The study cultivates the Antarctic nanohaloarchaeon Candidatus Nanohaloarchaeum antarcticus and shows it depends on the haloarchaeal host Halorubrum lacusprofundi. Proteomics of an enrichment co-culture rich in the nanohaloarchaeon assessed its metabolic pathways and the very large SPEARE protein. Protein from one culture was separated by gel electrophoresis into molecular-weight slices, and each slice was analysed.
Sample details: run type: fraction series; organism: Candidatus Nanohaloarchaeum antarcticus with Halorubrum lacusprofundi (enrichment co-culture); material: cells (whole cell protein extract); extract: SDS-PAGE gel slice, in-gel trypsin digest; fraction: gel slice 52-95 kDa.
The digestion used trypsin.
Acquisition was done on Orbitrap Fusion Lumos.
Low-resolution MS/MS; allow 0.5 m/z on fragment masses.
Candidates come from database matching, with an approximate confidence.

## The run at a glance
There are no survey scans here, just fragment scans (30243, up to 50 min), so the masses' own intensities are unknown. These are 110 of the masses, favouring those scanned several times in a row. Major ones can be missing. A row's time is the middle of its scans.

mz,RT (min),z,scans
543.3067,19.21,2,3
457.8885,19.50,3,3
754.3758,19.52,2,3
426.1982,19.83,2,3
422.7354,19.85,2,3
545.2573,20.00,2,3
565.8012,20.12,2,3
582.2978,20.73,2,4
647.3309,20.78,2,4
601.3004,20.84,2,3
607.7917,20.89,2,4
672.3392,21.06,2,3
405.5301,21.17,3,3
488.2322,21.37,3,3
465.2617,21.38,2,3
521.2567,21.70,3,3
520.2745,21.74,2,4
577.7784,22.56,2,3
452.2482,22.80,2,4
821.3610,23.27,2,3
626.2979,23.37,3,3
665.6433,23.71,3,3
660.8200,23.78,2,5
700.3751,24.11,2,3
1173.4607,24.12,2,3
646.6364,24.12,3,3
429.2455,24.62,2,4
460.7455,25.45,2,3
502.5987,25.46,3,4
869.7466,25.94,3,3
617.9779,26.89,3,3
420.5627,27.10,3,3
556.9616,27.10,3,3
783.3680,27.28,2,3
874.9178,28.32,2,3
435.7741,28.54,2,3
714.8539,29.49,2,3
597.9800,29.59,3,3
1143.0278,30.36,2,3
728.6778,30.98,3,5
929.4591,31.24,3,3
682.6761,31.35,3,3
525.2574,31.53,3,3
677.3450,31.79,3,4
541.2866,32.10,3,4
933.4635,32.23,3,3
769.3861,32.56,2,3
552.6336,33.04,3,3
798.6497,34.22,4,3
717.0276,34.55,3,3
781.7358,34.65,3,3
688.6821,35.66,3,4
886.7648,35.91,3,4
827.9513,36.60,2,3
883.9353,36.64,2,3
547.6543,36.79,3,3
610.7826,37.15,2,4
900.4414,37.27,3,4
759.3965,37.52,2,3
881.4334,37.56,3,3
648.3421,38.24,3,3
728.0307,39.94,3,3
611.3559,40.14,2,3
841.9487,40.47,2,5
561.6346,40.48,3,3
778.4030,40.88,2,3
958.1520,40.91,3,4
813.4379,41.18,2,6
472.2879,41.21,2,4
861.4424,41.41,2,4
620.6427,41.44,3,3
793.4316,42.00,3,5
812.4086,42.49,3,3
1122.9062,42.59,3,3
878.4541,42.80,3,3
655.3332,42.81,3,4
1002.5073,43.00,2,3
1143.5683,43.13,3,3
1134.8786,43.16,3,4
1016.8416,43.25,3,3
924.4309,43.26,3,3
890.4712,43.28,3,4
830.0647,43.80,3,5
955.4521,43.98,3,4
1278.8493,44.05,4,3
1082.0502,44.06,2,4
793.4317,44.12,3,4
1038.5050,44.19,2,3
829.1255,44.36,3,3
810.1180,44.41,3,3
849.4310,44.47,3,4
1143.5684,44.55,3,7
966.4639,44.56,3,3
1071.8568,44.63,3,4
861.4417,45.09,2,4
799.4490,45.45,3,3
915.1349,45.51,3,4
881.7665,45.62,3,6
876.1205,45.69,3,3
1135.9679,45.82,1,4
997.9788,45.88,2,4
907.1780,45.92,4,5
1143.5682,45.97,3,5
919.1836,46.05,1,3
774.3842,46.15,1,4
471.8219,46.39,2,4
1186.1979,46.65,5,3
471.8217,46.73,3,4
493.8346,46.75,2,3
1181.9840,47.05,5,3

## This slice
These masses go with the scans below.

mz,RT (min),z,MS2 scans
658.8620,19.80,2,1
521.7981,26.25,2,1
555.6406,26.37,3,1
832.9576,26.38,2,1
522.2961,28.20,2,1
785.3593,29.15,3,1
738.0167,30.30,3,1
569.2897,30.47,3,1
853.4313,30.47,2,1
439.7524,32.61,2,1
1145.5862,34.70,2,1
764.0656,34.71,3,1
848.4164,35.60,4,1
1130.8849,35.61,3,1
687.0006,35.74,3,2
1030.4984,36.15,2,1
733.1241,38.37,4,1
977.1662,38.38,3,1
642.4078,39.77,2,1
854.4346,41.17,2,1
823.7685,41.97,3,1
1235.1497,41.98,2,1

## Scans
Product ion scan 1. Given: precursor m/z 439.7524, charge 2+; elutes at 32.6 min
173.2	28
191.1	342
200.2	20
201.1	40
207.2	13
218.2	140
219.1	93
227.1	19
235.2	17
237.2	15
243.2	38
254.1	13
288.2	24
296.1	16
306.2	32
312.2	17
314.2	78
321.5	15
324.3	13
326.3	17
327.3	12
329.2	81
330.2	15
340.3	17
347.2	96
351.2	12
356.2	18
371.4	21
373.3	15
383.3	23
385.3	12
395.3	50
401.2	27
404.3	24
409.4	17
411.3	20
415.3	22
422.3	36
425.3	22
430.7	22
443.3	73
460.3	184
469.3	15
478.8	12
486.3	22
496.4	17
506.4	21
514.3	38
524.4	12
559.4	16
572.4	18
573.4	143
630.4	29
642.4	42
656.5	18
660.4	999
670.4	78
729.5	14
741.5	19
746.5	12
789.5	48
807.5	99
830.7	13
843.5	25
What each peak is:
218.2,y2 +AK
347.2,y3 +E
460.3,y4 +L
573.4,y5 +L
660.4,y6 +S
807.5,y7 +F
404.3,y7²⁺
219.1,b2 +AF
306.2,b3 +S
329.2,y3-H2O
443.3,y4-NH3
642.4,y6-H2O
789.5,y7-H2O
288.2,b3-H2O
401.2,b4-H2O
514.3,b5-H2O
191.1,a2
Matches:
1) AFSLLEAK (fairly confident, 95%)

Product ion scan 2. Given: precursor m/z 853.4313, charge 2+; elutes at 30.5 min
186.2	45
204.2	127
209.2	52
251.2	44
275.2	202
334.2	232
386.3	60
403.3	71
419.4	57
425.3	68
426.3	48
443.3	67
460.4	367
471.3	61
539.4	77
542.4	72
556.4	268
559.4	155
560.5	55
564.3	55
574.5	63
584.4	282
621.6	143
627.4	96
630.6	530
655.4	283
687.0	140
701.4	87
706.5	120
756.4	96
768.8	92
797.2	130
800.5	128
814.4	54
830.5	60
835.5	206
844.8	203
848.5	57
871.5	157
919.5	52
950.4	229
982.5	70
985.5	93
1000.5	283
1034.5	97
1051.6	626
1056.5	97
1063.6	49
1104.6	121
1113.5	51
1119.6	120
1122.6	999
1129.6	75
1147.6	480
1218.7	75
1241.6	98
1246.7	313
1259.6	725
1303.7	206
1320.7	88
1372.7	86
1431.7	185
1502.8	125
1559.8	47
What each peak is:
204.2,y2 +GK
275.2,y3 +A
403.3,y4 +Q
460.4,y5 +G
559.4,y6 +V
706.5,y7 +F
835.5,y8 +E
950.4,y9 +D
1051.6,y10 +T
1122.6,y11 +A
1259.6,y12 +H
630.6,y12²⁺
1372.7,y13 +L
687.0,y13²⁺
768.8,y14²⁺ +Y
797.2,y15²⁺ +G
334.2,b3 +LGY
584.4,b5 +LH
655.4,b6 +A
756.4,b7 +T
871.5,b8 +D
1000.5,b9 +E
1147.6,b10 +F
574.5,b10²⁺
1246.7,b11 +V
1303.7,b12 +G
1431.7,b13 +Q
1502.8,b14 +A
1559.8,b15 +G
186.2,y2-H2O
386.3,y4-NH3
443.3,y5-NH3
542.4,y6-NH3
1034.5,y10-NH3
1104.6,y11-H2O
1241.6,y12-H2O
621.6,y12-H2O²⁺
982.5,b9-H2O
1129.6,b10-H2O
419.4,a4
556.4,a5
627.4,a6
1119.6,a10
1218.7,a11
844.8,parent-H2O²⁺
560.5,y6 13C
Matches:
1) LGYLHATDEFVGQAGK (confident, 99%)

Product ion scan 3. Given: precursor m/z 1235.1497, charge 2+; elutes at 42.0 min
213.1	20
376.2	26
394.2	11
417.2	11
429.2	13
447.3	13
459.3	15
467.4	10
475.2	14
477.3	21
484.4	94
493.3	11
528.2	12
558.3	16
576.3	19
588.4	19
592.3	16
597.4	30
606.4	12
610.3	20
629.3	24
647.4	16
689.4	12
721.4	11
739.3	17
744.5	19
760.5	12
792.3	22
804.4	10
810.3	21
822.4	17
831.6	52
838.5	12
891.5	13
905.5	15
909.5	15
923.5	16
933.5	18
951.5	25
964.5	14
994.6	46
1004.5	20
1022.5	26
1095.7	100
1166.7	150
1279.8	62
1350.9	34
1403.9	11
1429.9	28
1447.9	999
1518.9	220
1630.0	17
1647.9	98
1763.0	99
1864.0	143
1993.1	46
What each peak is:
484.4,y4
597.4,y5 +L
744.5,y6 +F
831.6,y7 +S
994.6,y8 +Y
1095.7,y9 +T
1166.7,y10 +A
1279.8,y11 +L
1350.9,y12 +A
1447.9,y13 +P
1518.9,y14 +A
1647.9,y15 +E
1763.0,y16 +D
1864.0,y17 +T
1993.1,y18 +E
213.1,b2 +IV
376.2,b3 +Y
477.3,b4 +T
822.4,b7 +ETD
951.5,b8 +E
1022.5,b9 +A
1429.9,y13-H2O
459.3,b4-H2O
588.4,b5-H2O
689.4,b6-H2O
804.4,b7-H2O
933.5,b8-H2O
1004.5,b9-H2O
Matches:
1) IVYTETDEAPALATYSFLPIVR (confident, 99%)

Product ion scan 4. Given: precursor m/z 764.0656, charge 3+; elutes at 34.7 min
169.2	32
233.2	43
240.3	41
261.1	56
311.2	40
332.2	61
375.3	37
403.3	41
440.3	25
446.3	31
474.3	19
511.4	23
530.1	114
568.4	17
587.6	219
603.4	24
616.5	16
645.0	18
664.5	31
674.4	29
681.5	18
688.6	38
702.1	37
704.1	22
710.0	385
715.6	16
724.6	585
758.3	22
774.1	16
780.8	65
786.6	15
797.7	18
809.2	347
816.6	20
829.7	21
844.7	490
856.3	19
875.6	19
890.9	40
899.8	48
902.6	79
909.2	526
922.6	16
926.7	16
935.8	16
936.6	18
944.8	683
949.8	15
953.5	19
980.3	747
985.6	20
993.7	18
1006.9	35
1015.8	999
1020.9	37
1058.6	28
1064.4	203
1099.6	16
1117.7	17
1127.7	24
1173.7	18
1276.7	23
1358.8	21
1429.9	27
What each peak is:
902.6,y8
530.1,y9²⁺ +R
1173.7,y10 +D
587.6,y10²⁺
688.6,y12²⁺ +SD
780.8,y14²⁺ +IA
809.2,y15²⁺ +G
844.7,y16²⁺ +A
909.2,y17²⁺ +E
944.8,y18²⁺ +A
980.3,y19²⁺ +A
1015.8,y20²⁺ +A
1064.4,y21²⁺ +P
710.0,y21³⁺
261.1,b2 +YP
332.2,b3 +A
403.3,b4 +A
474.3,b5 +A
603.4,b6 +E
674.4,b7 +A
1358.8,y12-NH3
1429.9,y13-NH3
233.2,a2
375.3,a4
446.3,a5
758.3,parent-H2O³⁺
Matches:
1) YPAAAEAGIASDDRPTLIVGFR (confident, 99%)

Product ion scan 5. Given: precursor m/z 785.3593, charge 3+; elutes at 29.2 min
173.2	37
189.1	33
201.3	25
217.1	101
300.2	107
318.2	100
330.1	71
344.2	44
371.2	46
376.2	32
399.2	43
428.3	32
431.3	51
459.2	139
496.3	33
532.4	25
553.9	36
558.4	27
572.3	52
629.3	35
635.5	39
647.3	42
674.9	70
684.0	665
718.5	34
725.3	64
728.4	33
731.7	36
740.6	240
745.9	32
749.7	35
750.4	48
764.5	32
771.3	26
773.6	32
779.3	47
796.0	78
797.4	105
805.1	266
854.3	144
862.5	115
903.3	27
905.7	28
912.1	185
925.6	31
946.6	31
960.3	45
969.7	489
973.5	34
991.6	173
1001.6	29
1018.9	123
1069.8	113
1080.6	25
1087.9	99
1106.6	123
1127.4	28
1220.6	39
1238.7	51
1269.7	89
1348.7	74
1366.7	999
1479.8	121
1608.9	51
What each peak is:
718.5,y6
862.5,y8 +GS
991.6,y9 +E
496.3,y9²⁺
1106.6,y10 +D
553.9,y10²⁺
1269.7,y11 +Y
635.5,y11²⁺
1366.7,y12 +P
684.0,y12²⁺
1479.8,y13 +L
740.6,y13²⁺
1608.9,y14 +E
805.1,y14²⁺
912.1,y16²⁺ +DV
969.7,y17²⁺ +D
1018.9,y18²⁺ +V
1069.8,y19²⁺ +T
217.1,b2 +TD
318.2,b3 +T
532.4,b5 +VD
973.5,y9-H2O
1348.7,y12-H2O
674.9,y12-H2O²⁺
796.0,y14-H2O²⁺
300.2,b3-H2O
399.2,b4-H2O
728.4,b7-H2O
189.1,a2
854.3,b16²⁺ or y15²⁺
Matches:
1) TDTVDDVELPYDEGSASRQEK (confident, 99%)

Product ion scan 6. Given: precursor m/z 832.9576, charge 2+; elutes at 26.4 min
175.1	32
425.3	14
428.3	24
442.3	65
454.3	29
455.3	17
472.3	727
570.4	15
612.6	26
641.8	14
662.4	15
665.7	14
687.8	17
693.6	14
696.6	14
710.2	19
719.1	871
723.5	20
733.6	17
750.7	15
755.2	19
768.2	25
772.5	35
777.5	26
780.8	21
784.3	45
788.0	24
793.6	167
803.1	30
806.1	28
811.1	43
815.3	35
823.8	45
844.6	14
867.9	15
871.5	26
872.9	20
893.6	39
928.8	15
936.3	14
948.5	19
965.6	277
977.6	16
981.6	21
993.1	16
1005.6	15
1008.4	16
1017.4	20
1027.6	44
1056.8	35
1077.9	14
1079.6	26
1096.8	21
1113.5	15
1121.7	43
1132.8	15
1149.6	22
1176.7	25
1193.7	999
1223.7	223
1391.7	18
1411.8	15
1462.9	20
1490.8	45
What each peak is:
175.1,y1 +R
472.3,y4 +PTV
772.5,y7 +AND
871.5,y8 +V
1027.6,y10 +GV
1223.7,y12 +PV
612.6,y12²⁺
719.1,y14²⁺ +GR
442.3,b4
893.6,b9
1193.7,b12 +AND
1490.8,b15 +PTV
454.3,y4-H2O
777.5,b8-NH3
1176.7,b12-NH3
Matches:
1) IDGRPVGVVANDPTVR (confident, 99%)

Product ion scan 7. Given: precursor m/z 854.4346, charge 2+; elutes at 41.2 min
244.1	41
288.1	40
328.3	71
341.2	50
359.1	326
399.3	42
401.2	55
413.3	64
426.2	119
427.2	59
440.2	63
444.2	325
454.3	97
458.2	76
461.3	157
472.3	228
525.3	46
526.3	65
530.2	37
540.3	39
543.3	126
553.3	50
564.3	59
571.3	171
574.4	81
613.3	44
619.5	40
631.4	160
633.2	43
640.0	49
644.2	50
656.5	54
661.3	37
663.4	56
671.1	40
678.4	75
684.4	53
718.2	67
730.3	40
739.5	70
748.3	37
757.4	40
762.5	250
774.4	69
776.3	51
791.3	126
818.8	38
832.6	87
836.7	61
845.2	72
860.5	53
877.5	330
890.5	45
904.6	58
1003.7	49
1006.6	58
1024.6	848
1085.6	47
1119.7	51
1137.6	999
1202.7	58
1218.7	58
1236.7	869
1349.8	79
What each peak is:
461.3,y4
574.4,y5 +L
631.4,y6 +G
762.5,y7 +M
877.5,y8 +D
1024.6,y9 +F
1137.6,y10 +I
1236.7,y11 +V
1349.8,y12 +I
244.1,b3 +AGD
359.1,b4 +D
472.3,b5 +I
571.3,b6 +V
684.4,b7 +I
613.3,y6-H2O
860.5,y8-NH3
1006.6,y9-H2O
1119.7,y10-H2O
1218.7,y11-H2O
341.2,b4-H2O
454.3,b5-H2O
553.3,b6-H2O
543.3,a6
444.2,a5 or y4-NH3
Matches:
1) AGDDIVIFDMGLNLSK (confident, 99%)

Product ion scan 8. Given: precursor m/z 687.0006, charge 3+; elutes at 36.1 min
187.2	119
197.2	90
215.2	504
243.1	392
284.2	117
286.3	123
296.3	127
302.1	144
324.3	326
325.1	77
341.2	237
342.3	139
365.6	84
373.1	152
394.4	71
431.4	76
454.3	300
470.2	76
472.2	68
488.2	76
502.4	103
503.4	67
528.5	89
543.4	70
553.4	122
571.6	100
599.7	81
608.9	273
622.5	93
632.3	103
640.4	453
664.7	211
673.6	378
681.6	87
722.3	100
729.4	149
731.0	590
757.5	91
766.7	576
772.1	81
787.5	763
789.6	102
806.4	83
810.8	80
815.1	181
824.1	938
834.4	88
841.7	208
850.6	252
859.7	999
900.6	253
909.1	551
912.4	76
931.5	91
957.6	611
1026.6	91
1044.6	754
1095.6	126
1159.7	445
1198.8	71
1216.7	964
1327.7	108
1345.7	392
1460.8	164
What each peak is:
284.2,y2 +HK
341.2,y3 +G
454.3,y4 +L
553.4,y5 +V
640.4,y6 +S
787.5,y7 +F
394.4,y7²⁺
900.6,y8 +L
957.6,y9 +G
1044.6,y10 +S
1159.7,y11 +D
1216.7,y12 +G
608.9,y12²⁺
1345.7,y13 +E
673.6,y13²⁺
1460.8,y14 +D
731.0,y14²⁺
766.7,y15²⁺ +A
824.1,y16²⁺ +D
859.7,y17²⁺ +A
909.1,y18²⁺ +V
243.1,b2 +EL
622.5,y6-H2O
1026.6,y10-H2O
1198.8,y12-H2O
1327.7,y13-H2O
757.5,y15-H2O²⁺
815.1,y16-H2O²⁺
850.6,y17-H2O²⁺
324.3,b3-H2O
215.2,a2
Matches:
1) ELVADADEGDSGLFSVLGHK (confident, 99%)

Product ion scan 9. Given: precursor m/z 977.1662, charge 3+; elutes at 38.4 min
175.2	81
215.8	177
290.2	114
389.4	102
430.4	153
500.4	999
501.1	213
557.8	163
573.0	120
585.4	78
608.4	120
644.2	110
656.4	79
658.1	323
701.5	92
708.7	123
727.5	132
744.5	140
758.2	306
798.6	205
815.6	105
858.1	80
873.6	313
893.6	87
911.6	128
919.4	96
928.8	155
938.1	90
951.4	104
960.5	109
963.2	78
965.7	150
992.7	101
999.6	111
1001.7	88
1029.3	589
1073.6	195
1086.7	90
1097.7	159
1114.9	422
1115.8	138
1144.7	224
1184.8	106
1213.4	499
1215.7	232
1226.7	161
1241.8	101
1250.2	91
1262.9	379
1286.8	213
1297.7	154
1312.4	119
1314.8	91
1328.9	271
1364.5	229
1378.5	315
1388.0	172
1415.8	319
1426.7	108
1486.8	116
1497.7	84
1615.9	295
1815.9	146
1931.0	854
What each peak is:
175.2,y1 +R
430.4,y3 +RV
215.8,y3²⁺
744.5,y7
815.6,y8 +A
999.6,y10 +AL
500.4,y10²⁺
557.8,y11²⁺ +D
1314.8,y13 +AE
758.2,y15²⁺ +AE
858.1,y17²⁺ +AE
893.6,y18²⁺ +A
1029.3,y21²⁺ +SIA
1086.7,y22²⁺ +D
1114.9,y23²⁺ +G
290.2,b3 +AFA
389.4,b4 +V
701.5,b7 +VGR
873.6,b9 +GD
960.5,b10 +S
1073.6,b11 +I
1144.7,b12 +A
573.0,b12²⁺
1215.7,b13 +A
608.4,b13²⁺
1286.8,b14 +A
644.2,b14²⁺
1415.8,b15 +E
708.7,b15²⁺
1486.8,b16 +A
1615.9,b17 +E
1815.9,b19 +AE
1931.0,b20 +D
1001.7,b21²⁺ +A
1328.9,b28²⁺
1378.5,b29²⁺ +V
919.4,b29³⁺
585.4,y5-NH3
656.4,y6-NH3
727.5,y7-NH3
798.6,y8-NH3
911.6,y9-NH3
1226.7,y12-NH3
1297.7,y13-NH3
1426.7,y14-NH3
992.7,b21-H2O²⁺
1241.8,b27-H2O²⁺
Matches:
1) AFAVVGRGDSIAAAEAEAEDALAAAGDRVR (confident, 99%)

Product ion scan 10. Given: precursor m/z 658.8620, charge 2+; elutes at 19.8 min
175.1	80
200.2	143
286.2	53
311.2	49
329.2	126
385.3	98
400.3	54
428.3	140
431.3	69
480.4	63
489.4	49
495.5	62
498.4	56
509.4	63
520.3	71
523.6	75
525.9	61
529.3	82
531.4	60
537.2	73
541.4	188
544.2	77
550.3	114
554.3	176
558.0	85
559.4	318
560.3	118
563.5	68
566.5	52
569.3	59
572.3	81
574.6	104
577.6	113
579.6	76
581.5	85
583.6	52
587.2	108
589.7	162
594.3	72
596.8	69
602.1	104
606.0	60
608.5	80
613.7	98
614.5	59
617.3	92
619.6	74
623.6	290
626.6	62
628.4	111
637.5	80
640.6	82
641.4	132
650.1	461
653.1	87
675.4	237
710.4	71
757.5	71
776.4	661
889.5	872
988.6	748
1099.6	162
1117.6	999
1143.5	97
What each peak is:
175.1,y1 +R
431.3,y3 +QK
560.3,y4 +E
675.4,y5 +D
776.4,y6 +T
889.5,y7 +L
988.6,y8 +V
1117.6,y9 +E
559.4,y9²⁺
623.6,y10²⁺ +K
200.2,b2 +AK
329.2,b3 +E
428.3,b4 +V
541.4,b5 +L
757.5,b7 +TD
286.2,y2-NH3
1099.6,y9-H2O
311.2,b3-H2O
400.3,a4
650.1,parent-H2O²⁺
Matches:
1) AKEVLTDEQKR (confident, 99%)

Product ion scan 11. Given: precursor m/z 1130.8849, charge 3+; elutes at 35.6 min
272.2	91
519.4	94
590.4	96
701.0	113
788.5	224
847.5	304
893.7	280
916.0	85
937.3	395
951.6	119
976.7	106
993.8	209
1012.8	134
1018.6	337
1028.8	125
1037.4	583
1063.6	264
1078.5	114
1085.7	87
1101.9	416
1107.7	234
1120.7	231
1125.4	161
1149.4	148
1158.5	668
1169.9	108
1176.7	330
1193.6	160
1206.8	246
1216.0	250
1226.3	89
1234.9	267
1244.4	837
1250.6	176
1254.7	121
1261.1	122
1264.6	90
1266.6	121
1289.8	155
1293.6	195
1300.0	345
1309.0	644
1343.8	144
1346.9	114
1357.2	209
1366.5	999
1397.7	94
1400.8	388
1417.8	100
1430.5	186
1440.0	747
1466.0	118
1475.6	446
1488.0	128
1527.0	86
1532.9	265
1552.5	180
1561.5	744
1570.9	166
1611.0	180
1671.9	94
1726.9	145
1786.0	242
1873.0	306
What each peak is:
519.4,y5
590.4,y6 +A
788.5,y8 +PT
951.6,y9 +Y
1107.7,y10 +R
1206.8,y11 +V
1343.8,y12 +H
1400.8,y13 +G
701.0,y13²⁺
1570.9,y15 +GI
1671.9,y16 +T
1786.0,y18 +GG
893.7,y18²⁺
1873.0,y19 +S
937.3,y19²⁺
993.8,y20²⁺ +L
1037.4,y21²⁺ +S
1101.9,y22²⁺ +E
1158.5,y23²⁺ +L
1216.0,y24²⁺ +D
1244.4,y25²⁺ +G
1309.0,y26²⁺ +E
1366.5,y27²⁺ +D
1440.0,y28²⁺ +F
1475.6,y29²⁺ +A
1532.9,y30²⁺ +D
1561.5,y31²⁺ +G
1611.0,y32²⁺ +V
1149.4,y23-H2O²⁺
1552.5,y31-H2O²⁺
1125.4,parent-H2O³⁺
Matches:
1) GLVGDAFDEGDLESLSGGTGIGHVRYPTAGSLDK (confident, 99%)

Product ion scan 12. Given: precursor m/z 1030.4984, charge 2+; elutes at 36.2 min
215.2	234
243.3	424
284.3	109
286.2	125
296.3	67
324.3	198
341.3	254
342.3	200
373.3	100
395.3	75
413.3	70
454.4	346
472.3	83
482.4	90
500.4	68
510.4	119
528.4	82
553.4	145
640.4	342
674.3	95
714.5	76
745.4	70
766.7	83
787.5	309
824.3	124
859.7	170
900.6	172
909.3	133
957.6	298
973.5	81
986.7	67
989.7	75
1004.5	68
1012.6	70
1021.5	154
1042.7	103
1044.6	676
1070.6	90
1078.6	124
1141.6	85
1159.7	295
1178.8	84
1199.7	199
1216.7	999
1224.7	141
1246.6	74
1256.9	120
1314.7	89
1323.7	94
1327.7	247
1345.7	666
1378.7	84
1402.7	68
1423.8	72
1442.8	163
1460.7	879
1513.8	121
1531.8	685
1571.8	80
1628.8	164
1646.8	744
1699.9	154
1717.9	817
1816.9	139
What each peak is:
284.3,y2 +HK
341.3,y3 +G
454.4,y4 +L
553.4,y5 +V
640.4,y6 +S
787.5,y7 +F
900.6,y8 +L
957.6,y9 +G
1044.6,y10 +S
1159.7,y11 +D
1216.7,y12 +G
1345.7,y13 +E
1460.7,y14 +D
1531.8,y15 +A
766.7,y15²⁺
1646.8,y16 +D
824.3,y16²⁺
1717.9,y17 +A
859.7,y17²⁺
1816.9,y18 +V
909.3,y18²⁺
243.3,b2 +EL
342.3,b3 +V
413.3,b4 +A
528.4,b5 +D
714.5,b7 +AD
1199.7,y12-NH3
1327.7,y13-H2O
1442.8,y14-H2O
1513.8,y15-H2O
1628.8,y16-H2O
1699.9,y17-H2O
395.3,b4-H2O
510.4,b5-H2O
1402.7,b14-NH3
215.2,a2
500.4,a5
324.3,b3-H2O or y3-NH3
1141.6,y11-H2O or b12-H2O
Matches:
1) ELVADADEGDSGLFSVLGHK via the M+1 peak (fairly confident, 90%)

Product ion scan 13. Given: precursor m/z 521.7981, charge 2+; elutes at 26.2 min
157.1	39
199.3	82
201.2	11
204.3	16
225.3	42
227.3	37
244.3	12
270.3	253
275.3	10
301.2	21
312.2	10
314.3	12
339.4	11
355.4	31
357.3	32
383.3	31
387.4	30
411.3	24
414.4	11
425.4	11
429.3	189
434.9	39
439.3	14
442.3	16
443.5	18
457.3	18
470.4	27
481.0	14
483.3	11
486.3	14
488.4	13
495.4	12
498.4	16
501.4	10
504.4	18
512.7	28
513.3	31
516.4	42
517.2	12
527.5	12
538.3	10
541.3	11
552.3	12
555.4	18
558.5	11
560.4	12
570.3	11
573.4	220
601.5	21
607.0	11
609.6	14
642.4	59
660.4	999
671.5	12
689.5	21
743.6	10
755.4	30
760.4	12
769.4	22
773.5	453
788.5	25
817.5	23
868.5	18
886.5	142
What each peak is:
429.3,y5
516.4,y6 +S
573.4,y7 +G
660.4,y8 +S
773.5,y9 +I
387.4,y9²⁺
886.5,y10 +L
157.1,b2 +GV
270.3,b3 +L
383.3,b4 +I
470.4,b5 +S
411.3,y5-H2O
642.4,y8-H2O
755.4,y9-H2O
355.4,a4
517.2,y6 13C
Matches:
1) GVLISGSPGAGK (confident, 99%)

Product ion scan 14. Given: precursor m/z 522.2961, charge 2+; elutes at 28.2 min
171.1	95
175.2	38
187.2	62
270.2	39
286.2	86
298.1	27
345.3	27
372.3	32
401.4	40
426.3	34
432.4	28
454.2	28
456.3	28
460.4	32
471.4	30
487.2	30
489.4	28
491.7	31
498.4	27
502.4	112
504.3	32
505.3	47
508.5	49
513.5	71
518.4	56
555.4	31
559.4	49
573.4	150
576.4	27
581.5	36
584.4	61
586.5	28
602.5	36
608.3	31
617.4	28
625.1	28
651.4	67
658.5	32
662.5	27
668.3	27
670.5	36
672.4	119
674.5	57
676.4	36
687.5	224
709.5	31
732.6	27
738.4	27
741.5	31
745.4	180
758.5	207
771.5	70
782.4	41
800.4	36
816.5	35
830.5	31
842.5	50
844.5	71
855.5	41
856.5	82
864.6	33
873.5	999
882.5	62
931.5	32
What each peak is:
175.2,y1 +R
401.4,y3 +LL
502.4,y4 +T
573.4,y5 +A
687.5,y6 +N
758.5,y7 +A
873.5,y8 +D
171.1,b2 +AV
286.2,b3 +D
270.2,y2-H2O
555.4,y5-H2O
670.5,y6-NH3
741.5,y7-NH3
855.5,y8-H2O
856.5,y8-NH3
454.2,b5-NH3
738.4,b8-H2O
Matches:
1) AVDANATLLR (confident, 99%)

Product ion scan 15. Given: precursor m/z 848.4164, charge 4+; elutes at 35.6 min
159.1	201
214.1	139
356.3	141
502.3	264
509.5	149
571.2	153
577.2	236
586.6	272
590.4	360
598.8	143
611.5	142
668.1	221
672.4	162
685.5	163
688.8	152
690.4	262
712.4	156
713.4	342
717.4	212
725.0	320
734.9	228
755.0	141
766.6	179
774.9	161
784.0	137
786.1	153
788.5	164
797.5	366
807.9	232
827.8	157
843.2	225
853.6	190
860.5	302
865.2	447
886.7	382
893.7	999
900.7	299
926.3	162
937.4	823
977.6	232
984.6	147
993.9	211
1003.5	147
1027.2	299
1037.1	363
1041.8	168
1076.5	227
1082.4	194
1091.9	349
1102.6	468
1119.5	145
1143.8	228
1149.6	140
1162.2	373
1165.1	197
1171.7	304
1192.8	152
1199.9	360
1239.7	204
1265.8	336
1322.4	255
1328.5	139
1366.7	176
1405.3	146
Same neutral mass as scan 11, in a different charge state and at about the same time. The peaks in common include that scan's y6, y8, y18²⁺, y19²⁺, y20²⁺ and y21²⁺.
What each peak is:
590.4,y6
788.5,y8 +PT
672.4,y12²⁺
786.1,y15²⁺ +GIG
865.2,y17²⁺ +GT
577.2,y17³⁺
893.7,y18²⁺ +G
937.4,y19²⁺ +S
993.9,y20²⁺ +L
1037.1,y21²⁺ +S
734.9,y22³⁺ +E
1076.5,b11
860.5,b18²⁺
1082.4,b33³⁺
502.3,y5-NH3
984.6,y20-H2O²⁺
Matches:
1) GLVGDAFDEGDLESLSGGTGIGHVRYPTAGSLDK (fairly confident, 90%)

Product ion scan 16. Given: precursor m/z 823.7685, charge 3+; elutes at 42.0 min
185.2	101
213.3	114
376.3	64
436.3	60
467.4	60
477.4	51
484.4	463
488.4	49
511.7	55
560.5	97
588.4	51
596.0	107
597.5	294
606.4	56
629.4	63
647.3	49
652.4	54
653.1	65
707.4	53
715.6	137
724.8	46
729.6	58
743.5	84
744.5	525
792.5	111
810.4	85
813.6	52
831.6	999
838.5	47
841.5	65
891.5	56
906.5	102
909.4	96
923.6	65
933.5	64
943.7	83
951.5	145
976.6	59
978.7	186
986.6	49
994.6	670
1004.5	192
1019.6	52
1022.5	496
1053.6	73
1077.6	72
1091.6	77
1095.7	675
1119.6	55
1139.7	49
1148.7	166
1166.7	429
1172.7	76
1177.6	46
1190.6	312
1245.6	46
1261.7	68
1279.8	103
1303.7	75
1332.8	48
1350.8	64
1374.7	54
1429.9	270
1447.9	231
Same neutral mass as scan 3, in a different charge state and at about the same time. Recurring here: scan 3's y6, y7, y8, y9, y10, y11, y12 and y13.
What each peak is:
484.4,y4
597.5,y5 +L
744.5,y6 +F
831.6,y7 +S
994.6,y8 +Y
1095.7,y9 +T
1166.7,y10 +A
1279.8,y11 +L
1350.8,y12 +A
1447.9,y13 +P
724.8,y13²⁺
213.3,b2 +IV
376.3,b3 +Y
477.4,b4 +T
606.4,b5 +E
707.4,b6 +T
951.5,b8 +DE
1022.5,b9 +A
1119.6,b10 +P
560.5,b10²⁺
1190.6,b11 +A
596.0,b11²⁺
1303.7,b12 +L
652.4,b12²⁺
1374.7,b13 +A
467.4,y4-NH3
813.6,y7-H2O
976.6,y8-H2O
1077.6,y9-H2O
1332.8,y12-H2O
1429.9,y13-H2O
715.6,y13-H2O²⁺
588.4,b5-H2O
933.5,b8-H2O
1004.5,b9-H2O
1172.7,b11-H2O
729.6,b14-H2O²⁺
185.2,a2
1091.6,a10
Matches:
1) IVYTETDEAPALATYSFLPIVR (confident, 99%)

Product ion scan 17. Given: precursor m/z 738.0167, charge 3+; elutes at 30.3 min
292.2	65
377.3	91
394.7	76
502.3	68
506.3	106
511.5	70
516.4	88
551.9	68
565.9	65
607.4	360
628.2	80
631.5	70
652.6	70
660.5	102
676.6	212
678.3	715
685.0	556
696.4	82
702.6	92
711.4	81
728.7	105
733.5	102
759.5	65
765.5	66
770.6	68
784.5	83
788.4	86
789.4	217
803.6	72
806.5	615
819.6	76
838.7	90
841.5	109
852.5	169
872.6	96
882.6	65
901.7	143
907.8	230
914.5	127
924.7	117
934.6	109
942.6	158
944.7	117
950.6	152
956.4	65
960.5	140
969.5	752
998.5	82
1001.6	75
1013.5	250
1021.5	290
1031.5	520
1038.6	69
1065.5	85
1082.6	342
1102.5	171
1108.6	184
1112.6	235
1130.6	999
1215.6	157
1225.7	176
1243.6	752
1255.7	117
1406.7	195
What each peak is:
377.3,y3 +TTR
506.3,y4 +E
607.4,y5 +T
678.3,y6 +A
806.5,y7 +Q
969.5,y8 +Y
1082.6,y9 +L
998.5,y17²⁺
960.5,b8
1031.5,b9 +A
516.4,b9²⁺
1130.6,b10 +V
565.9,b10²⁺
1243.6,b11 +L
1406.7,b12 +Y
803.6,b14²⁺ +QA
788.4,y7-H2O
789.4,y7-NH3
1013.5,b9-H2O
1112.6,b10-H2O
1225.7,b11-H2O
Matches:
1) ESLEDRDDAVLYQATETTR (confident, 99%)

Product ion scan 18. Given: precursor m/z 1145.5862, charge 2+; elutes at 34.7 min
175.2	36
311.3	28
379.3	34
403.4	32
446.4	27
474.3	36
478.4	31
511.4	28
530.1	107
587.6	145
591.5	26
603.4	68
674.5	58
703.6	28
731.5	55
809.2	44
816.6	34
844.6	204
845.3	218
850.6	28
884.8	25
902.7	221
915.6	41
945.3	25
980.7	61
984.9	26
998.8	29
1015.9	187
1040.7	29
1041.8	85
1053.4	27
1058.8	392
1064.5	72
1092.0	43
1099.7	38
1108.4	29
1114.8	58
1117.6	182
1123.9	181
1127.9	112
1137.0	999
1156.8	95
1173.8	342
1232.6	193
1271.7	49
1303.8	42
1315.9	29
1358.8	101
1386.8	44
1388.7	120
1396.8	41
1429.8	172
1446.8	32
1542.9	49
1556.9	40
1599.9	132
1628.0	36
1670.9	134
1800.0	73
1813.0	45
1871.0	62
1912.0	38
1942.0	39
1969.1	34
The same neutral mass as scan 4, at another charge and at about the same time. Recurring here: that scan's b4, b5, b6, b7, y8, y10, y15²⁺ and y20²⁺.
What each peak is:
175.2,y1 +R
379.3,y3 +GF
478.4,y4 +V
591.5,y5 +I
902.7,y8 +PTL
1058.8,y9 +R
1173.8,y10 +D
1446.8,y13 +ASD
809.2,y15²⁺ +GI
1015.9,y20²⁺
403.4,b4
474.3,b5 +A
603.4,b6 +E
674.5,b7 +A
731.5,b8 +G
844.6,b9 +I
915.6,b10 +A
1117.6,b12 +SD
1232.6,b13 +D
1388.7,b14 +R
850.6,b17²⁺ +PTL
1813.0,b18 +I
1912.0,b19 +V
1969.1,b20 +G
884.8,y8-H2O
1040.7,y9-H2O
1041.8,y9-NH3
1156.8,y10-NH3
1271.7,y11-NH3
1358.8,y12-NH3
1429.8,y13-NH3
1542.9,y14-NH3
1599.9,y15-NH3
1670.9,y16-NH3
1800.0,y17-NH3
1871.0,y18-NH3
1942.0,y19-NH3
1099.7,b12-H2O
446.4,a5
703.6,a8
816.6,a9
1137.0,parent-H2O²⁺
Matches:
1) YPAAAEAGIASDDRPTLIVGFR (fairly confident, 90%)

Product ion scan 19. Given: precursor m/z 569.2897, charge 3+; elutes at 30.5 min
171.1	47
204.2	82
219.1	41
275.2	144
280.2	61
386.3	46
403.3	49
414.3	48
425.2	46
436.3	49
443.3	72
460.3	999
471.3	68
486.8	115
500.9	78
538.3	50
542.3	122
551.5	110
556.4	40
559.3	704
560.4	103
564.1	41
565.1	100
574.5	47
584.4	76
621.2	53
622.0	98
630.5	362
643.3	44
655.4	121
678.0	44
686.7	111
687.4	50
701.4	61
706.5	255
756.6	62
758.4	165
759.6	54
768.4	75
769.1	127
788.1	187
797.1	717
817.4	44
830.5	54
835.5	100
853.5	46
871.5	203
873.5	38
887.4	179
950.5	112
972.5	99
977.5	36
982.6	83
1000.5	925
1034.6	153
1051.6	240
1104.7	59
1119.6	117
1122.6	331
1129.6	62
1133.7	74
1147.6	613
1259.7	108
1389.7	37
Same neutral mass as scan 2, at another charge and at about the same time. Shared peaks include that scan's y9, y10, y11, y12, y12²⁺, y13²⁺, y14²⁺ and y15²⁺.
What each peak is:
204.2,y2 +GK
275.2,y3 +A
403.3,y4 +Q
460.3,y5 +G
559.3,y6 +V
280.2,y6²⁺
706.5,y7 +F
835.5,y8 +E
950.5,y9 +D
1051.6,y10 +T
1122.6,y11 +A
1259.7,y12 +H
630.5,y12²⁺
686.7,y13²⁺ +L
768.4,y14²⁺ +Y
797.1,y15²⁺ +G
171.1,b2 +LG
584.4,b5 +YLH
655.4,b6 +A
756.6,b7 +T
871.5,b8 +D
436.3,b8²⁺
1000.5,b9 +E
500.9,b9²⁺
1147.6,b10 +F
574.5,b10²⁺
386.3,y4-NH3
443.3,y5-NH3
542.3,y6-NH3
1034.6,y10-NH3
1104.7,y11-H2O
678.0,y13-H2O²⁺
788.1,y15-H2O²⁺
853.5,b8-H2O
1129.6,b10-H2O
556.4,a5
972.5,a9
1119.6,a10
560.4,y6 13C
Matches:
1) LGYLHATDEFVGQAGK (confident, 99%)

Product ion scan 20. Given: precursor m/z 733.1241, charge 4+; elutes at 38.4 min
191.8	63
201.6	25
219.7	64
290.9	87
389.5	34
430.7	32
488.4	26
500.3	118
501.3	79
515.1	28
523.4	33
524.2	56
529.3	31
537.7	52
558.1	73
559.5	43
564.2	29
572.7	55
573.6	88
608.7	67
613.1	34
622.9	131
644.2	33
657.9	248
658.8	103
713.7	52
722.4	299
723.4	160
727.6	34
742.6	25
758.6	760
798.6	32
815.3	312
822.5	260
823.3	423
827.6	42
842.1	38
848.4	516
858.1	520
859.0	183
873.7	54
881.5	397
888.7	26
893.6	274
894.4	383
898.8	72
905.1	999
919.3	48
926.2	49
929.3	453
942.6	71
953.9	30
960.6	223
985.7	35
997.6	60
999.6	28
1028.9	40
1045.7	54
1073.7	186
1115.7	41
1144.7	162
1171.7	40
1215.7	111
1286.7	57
The same neutral mass as scan 9, in a different charge state and at about the same time. Recurring here: scan 9's b10, b11, b12, b13, b14, y10, y17²⁺ and y18²⁺.
What each peak is:
999.6,y10
657.9,y13²⁺ +AED
722.4,y14²⁺ +E
822.5,y16²⁺ +EA
858.1,y17²⁺ +A
893.6,y18²⁺ +A
929.3,y19²⁺ +A
985.7,y20²⁺ +I
488.4,b5
873.7,b9
960.6,b10 +S
1073.7,b11 +I
1144.7,b12 +A
1215.7,b13 +A
1286.7,b14 +A
942.6,b10-H2O
1045.7,a11
500.3,y10²⁺ or y15-NH3³⁺
Matches:
1) AFAVVGRGDSIAAAEAEAEDALAAAGDRVR (confident, 99%)

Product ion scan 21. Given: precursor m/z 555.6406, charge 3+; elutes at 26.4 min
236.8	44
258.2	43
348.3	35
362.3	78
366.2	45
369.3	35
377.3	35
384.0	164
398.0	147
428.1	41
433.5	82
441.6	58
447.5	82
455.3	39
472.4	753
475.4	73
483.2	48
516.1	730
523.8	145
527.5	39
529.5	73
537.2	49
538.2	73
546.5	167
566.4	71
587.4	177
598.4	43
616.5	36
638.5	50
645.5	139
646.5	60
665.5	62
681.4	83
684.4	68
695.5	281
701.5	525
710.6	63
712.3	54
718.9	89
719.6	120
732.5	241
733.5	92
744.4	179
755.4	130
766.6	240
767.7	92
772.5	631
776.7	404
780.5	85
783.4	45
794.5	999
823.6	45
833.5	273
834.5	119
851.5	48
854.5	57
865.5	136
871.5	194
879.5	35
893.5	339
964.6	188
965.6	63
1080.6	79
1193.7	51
The same neutral mass as scan 6, in a different charge state and at about the same time. The peaks in common include that scan's b9, b12, y4, y7, y8 and y14²⁺.
What each peak is:
472.4,y4
236.8,y4²⁺
587.4,y5 +D
701.5,y6 +N
772.5,y7 +A
871.5,y8 +V
718.9,y14²⁺
776.7,y15²⁺ +D
638.5,b6
695.5,b7 +G
348.3,b7²⁺
794.5,b8 +V
398.0,b8²⁺
893.5,b9 +V
447.5,b9²⁺
964.6,b10 +A
1193.7,b12 +ND
455.3,y4-NH3
684.4,y6-NH3
755.4,y7-NH3
854.5,y8-NH3
681.4,y13-H2O²⁺
258.2,a3
965.6,b10 13C
Matches:
1) IDGRPVGVVANDPTVR (confident, 99%)

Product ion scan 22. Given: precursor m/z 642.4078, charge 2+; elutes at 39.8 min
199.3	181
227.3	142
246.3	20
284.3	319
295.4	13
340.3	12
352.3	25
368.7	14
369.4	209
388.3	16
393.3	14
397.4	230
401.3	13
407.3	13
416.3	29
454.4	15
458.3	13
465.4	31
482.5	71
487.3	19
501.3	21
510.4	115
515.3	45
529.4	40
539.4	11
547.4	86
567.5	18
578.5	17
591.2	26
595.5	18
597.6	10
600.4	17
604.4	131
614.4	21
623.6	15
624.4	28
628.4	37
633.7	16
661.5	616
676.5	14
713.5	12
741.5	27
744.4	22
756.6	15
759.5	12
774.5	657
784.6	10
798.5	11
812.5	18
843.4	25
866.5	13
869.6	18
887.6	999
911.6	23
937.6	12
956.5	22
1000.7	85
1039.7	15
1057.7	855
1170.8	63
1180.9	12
What each peak is:
246.3,y2 +VK
393.3,y3 +F
547.4,y5 +PG
604.4,y6 +G
661.5,y7 +G
774.5,y8 +I
887.6,y9 +I
1000.7,y10 +L
1057.7,y11 +G
1170.8,y12 +L
227.3,b2 +LL
284.3,b3 +G
397.4,b4 +L
510.4,b5 +I
623.6,b6 +I
199.3,a2
369.4,a4
482.5,a5
Matches:
1) LLGLIIGGPGFVK (confident, 99%)

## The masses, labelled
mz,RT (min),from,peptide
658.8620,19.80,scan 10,AKEVLTDEQKR
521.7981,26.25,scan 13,GVLISGSPGAGK
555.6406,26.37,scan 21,IDGRPVGVVANDPTVR
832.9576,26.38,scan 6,IDGRPVGVVANDPTVR
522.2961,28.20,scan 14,AVDANATLLR
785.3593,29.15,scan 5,TDTVDDVELPYDEGSASRQEK
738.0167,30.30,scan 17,ESLEDRDDAVLYQATETTR
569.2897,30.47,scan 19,LGYLHATDEFVGQAGK
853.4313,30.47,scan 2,LGYLHATDEFVGQAGK
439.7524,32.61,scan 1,AFSLLEAK
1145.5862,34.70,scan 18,YPAAAEAGIASDDRPTLIVGFR
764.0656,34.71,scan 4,YPAAAEAGIASDDRPTLIVGFR
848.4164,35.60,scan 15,GLVGDAFDEGDLESLSGGTGIGHVRYPTAGSLDK
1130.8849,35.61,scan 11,GLVGDAFDEGDLESLSGGTGIGHVRYPTAGSLDK
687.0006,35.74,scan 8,ELVADADEGDSGLFSVLGHK
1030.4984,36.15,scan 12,ELVADADEGDSGLFSVLGHK via the M+1 peak
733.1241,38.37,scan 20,AFAVVGRGDSIAAAEAEAEDALAAAGDRVR
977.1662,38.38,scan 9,AFAVVGRGDSIAAAEAEAEDALAAAGDRVR
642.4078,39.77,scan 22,LLGLIIGGPGFVK
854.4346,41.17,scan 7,AGDDIVIFDMGLNLSK
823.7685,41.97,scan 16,IVYTETDEAPALATYSFLPIVR
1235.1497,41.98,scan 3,IVYTETDEAPALATYSFLPIVR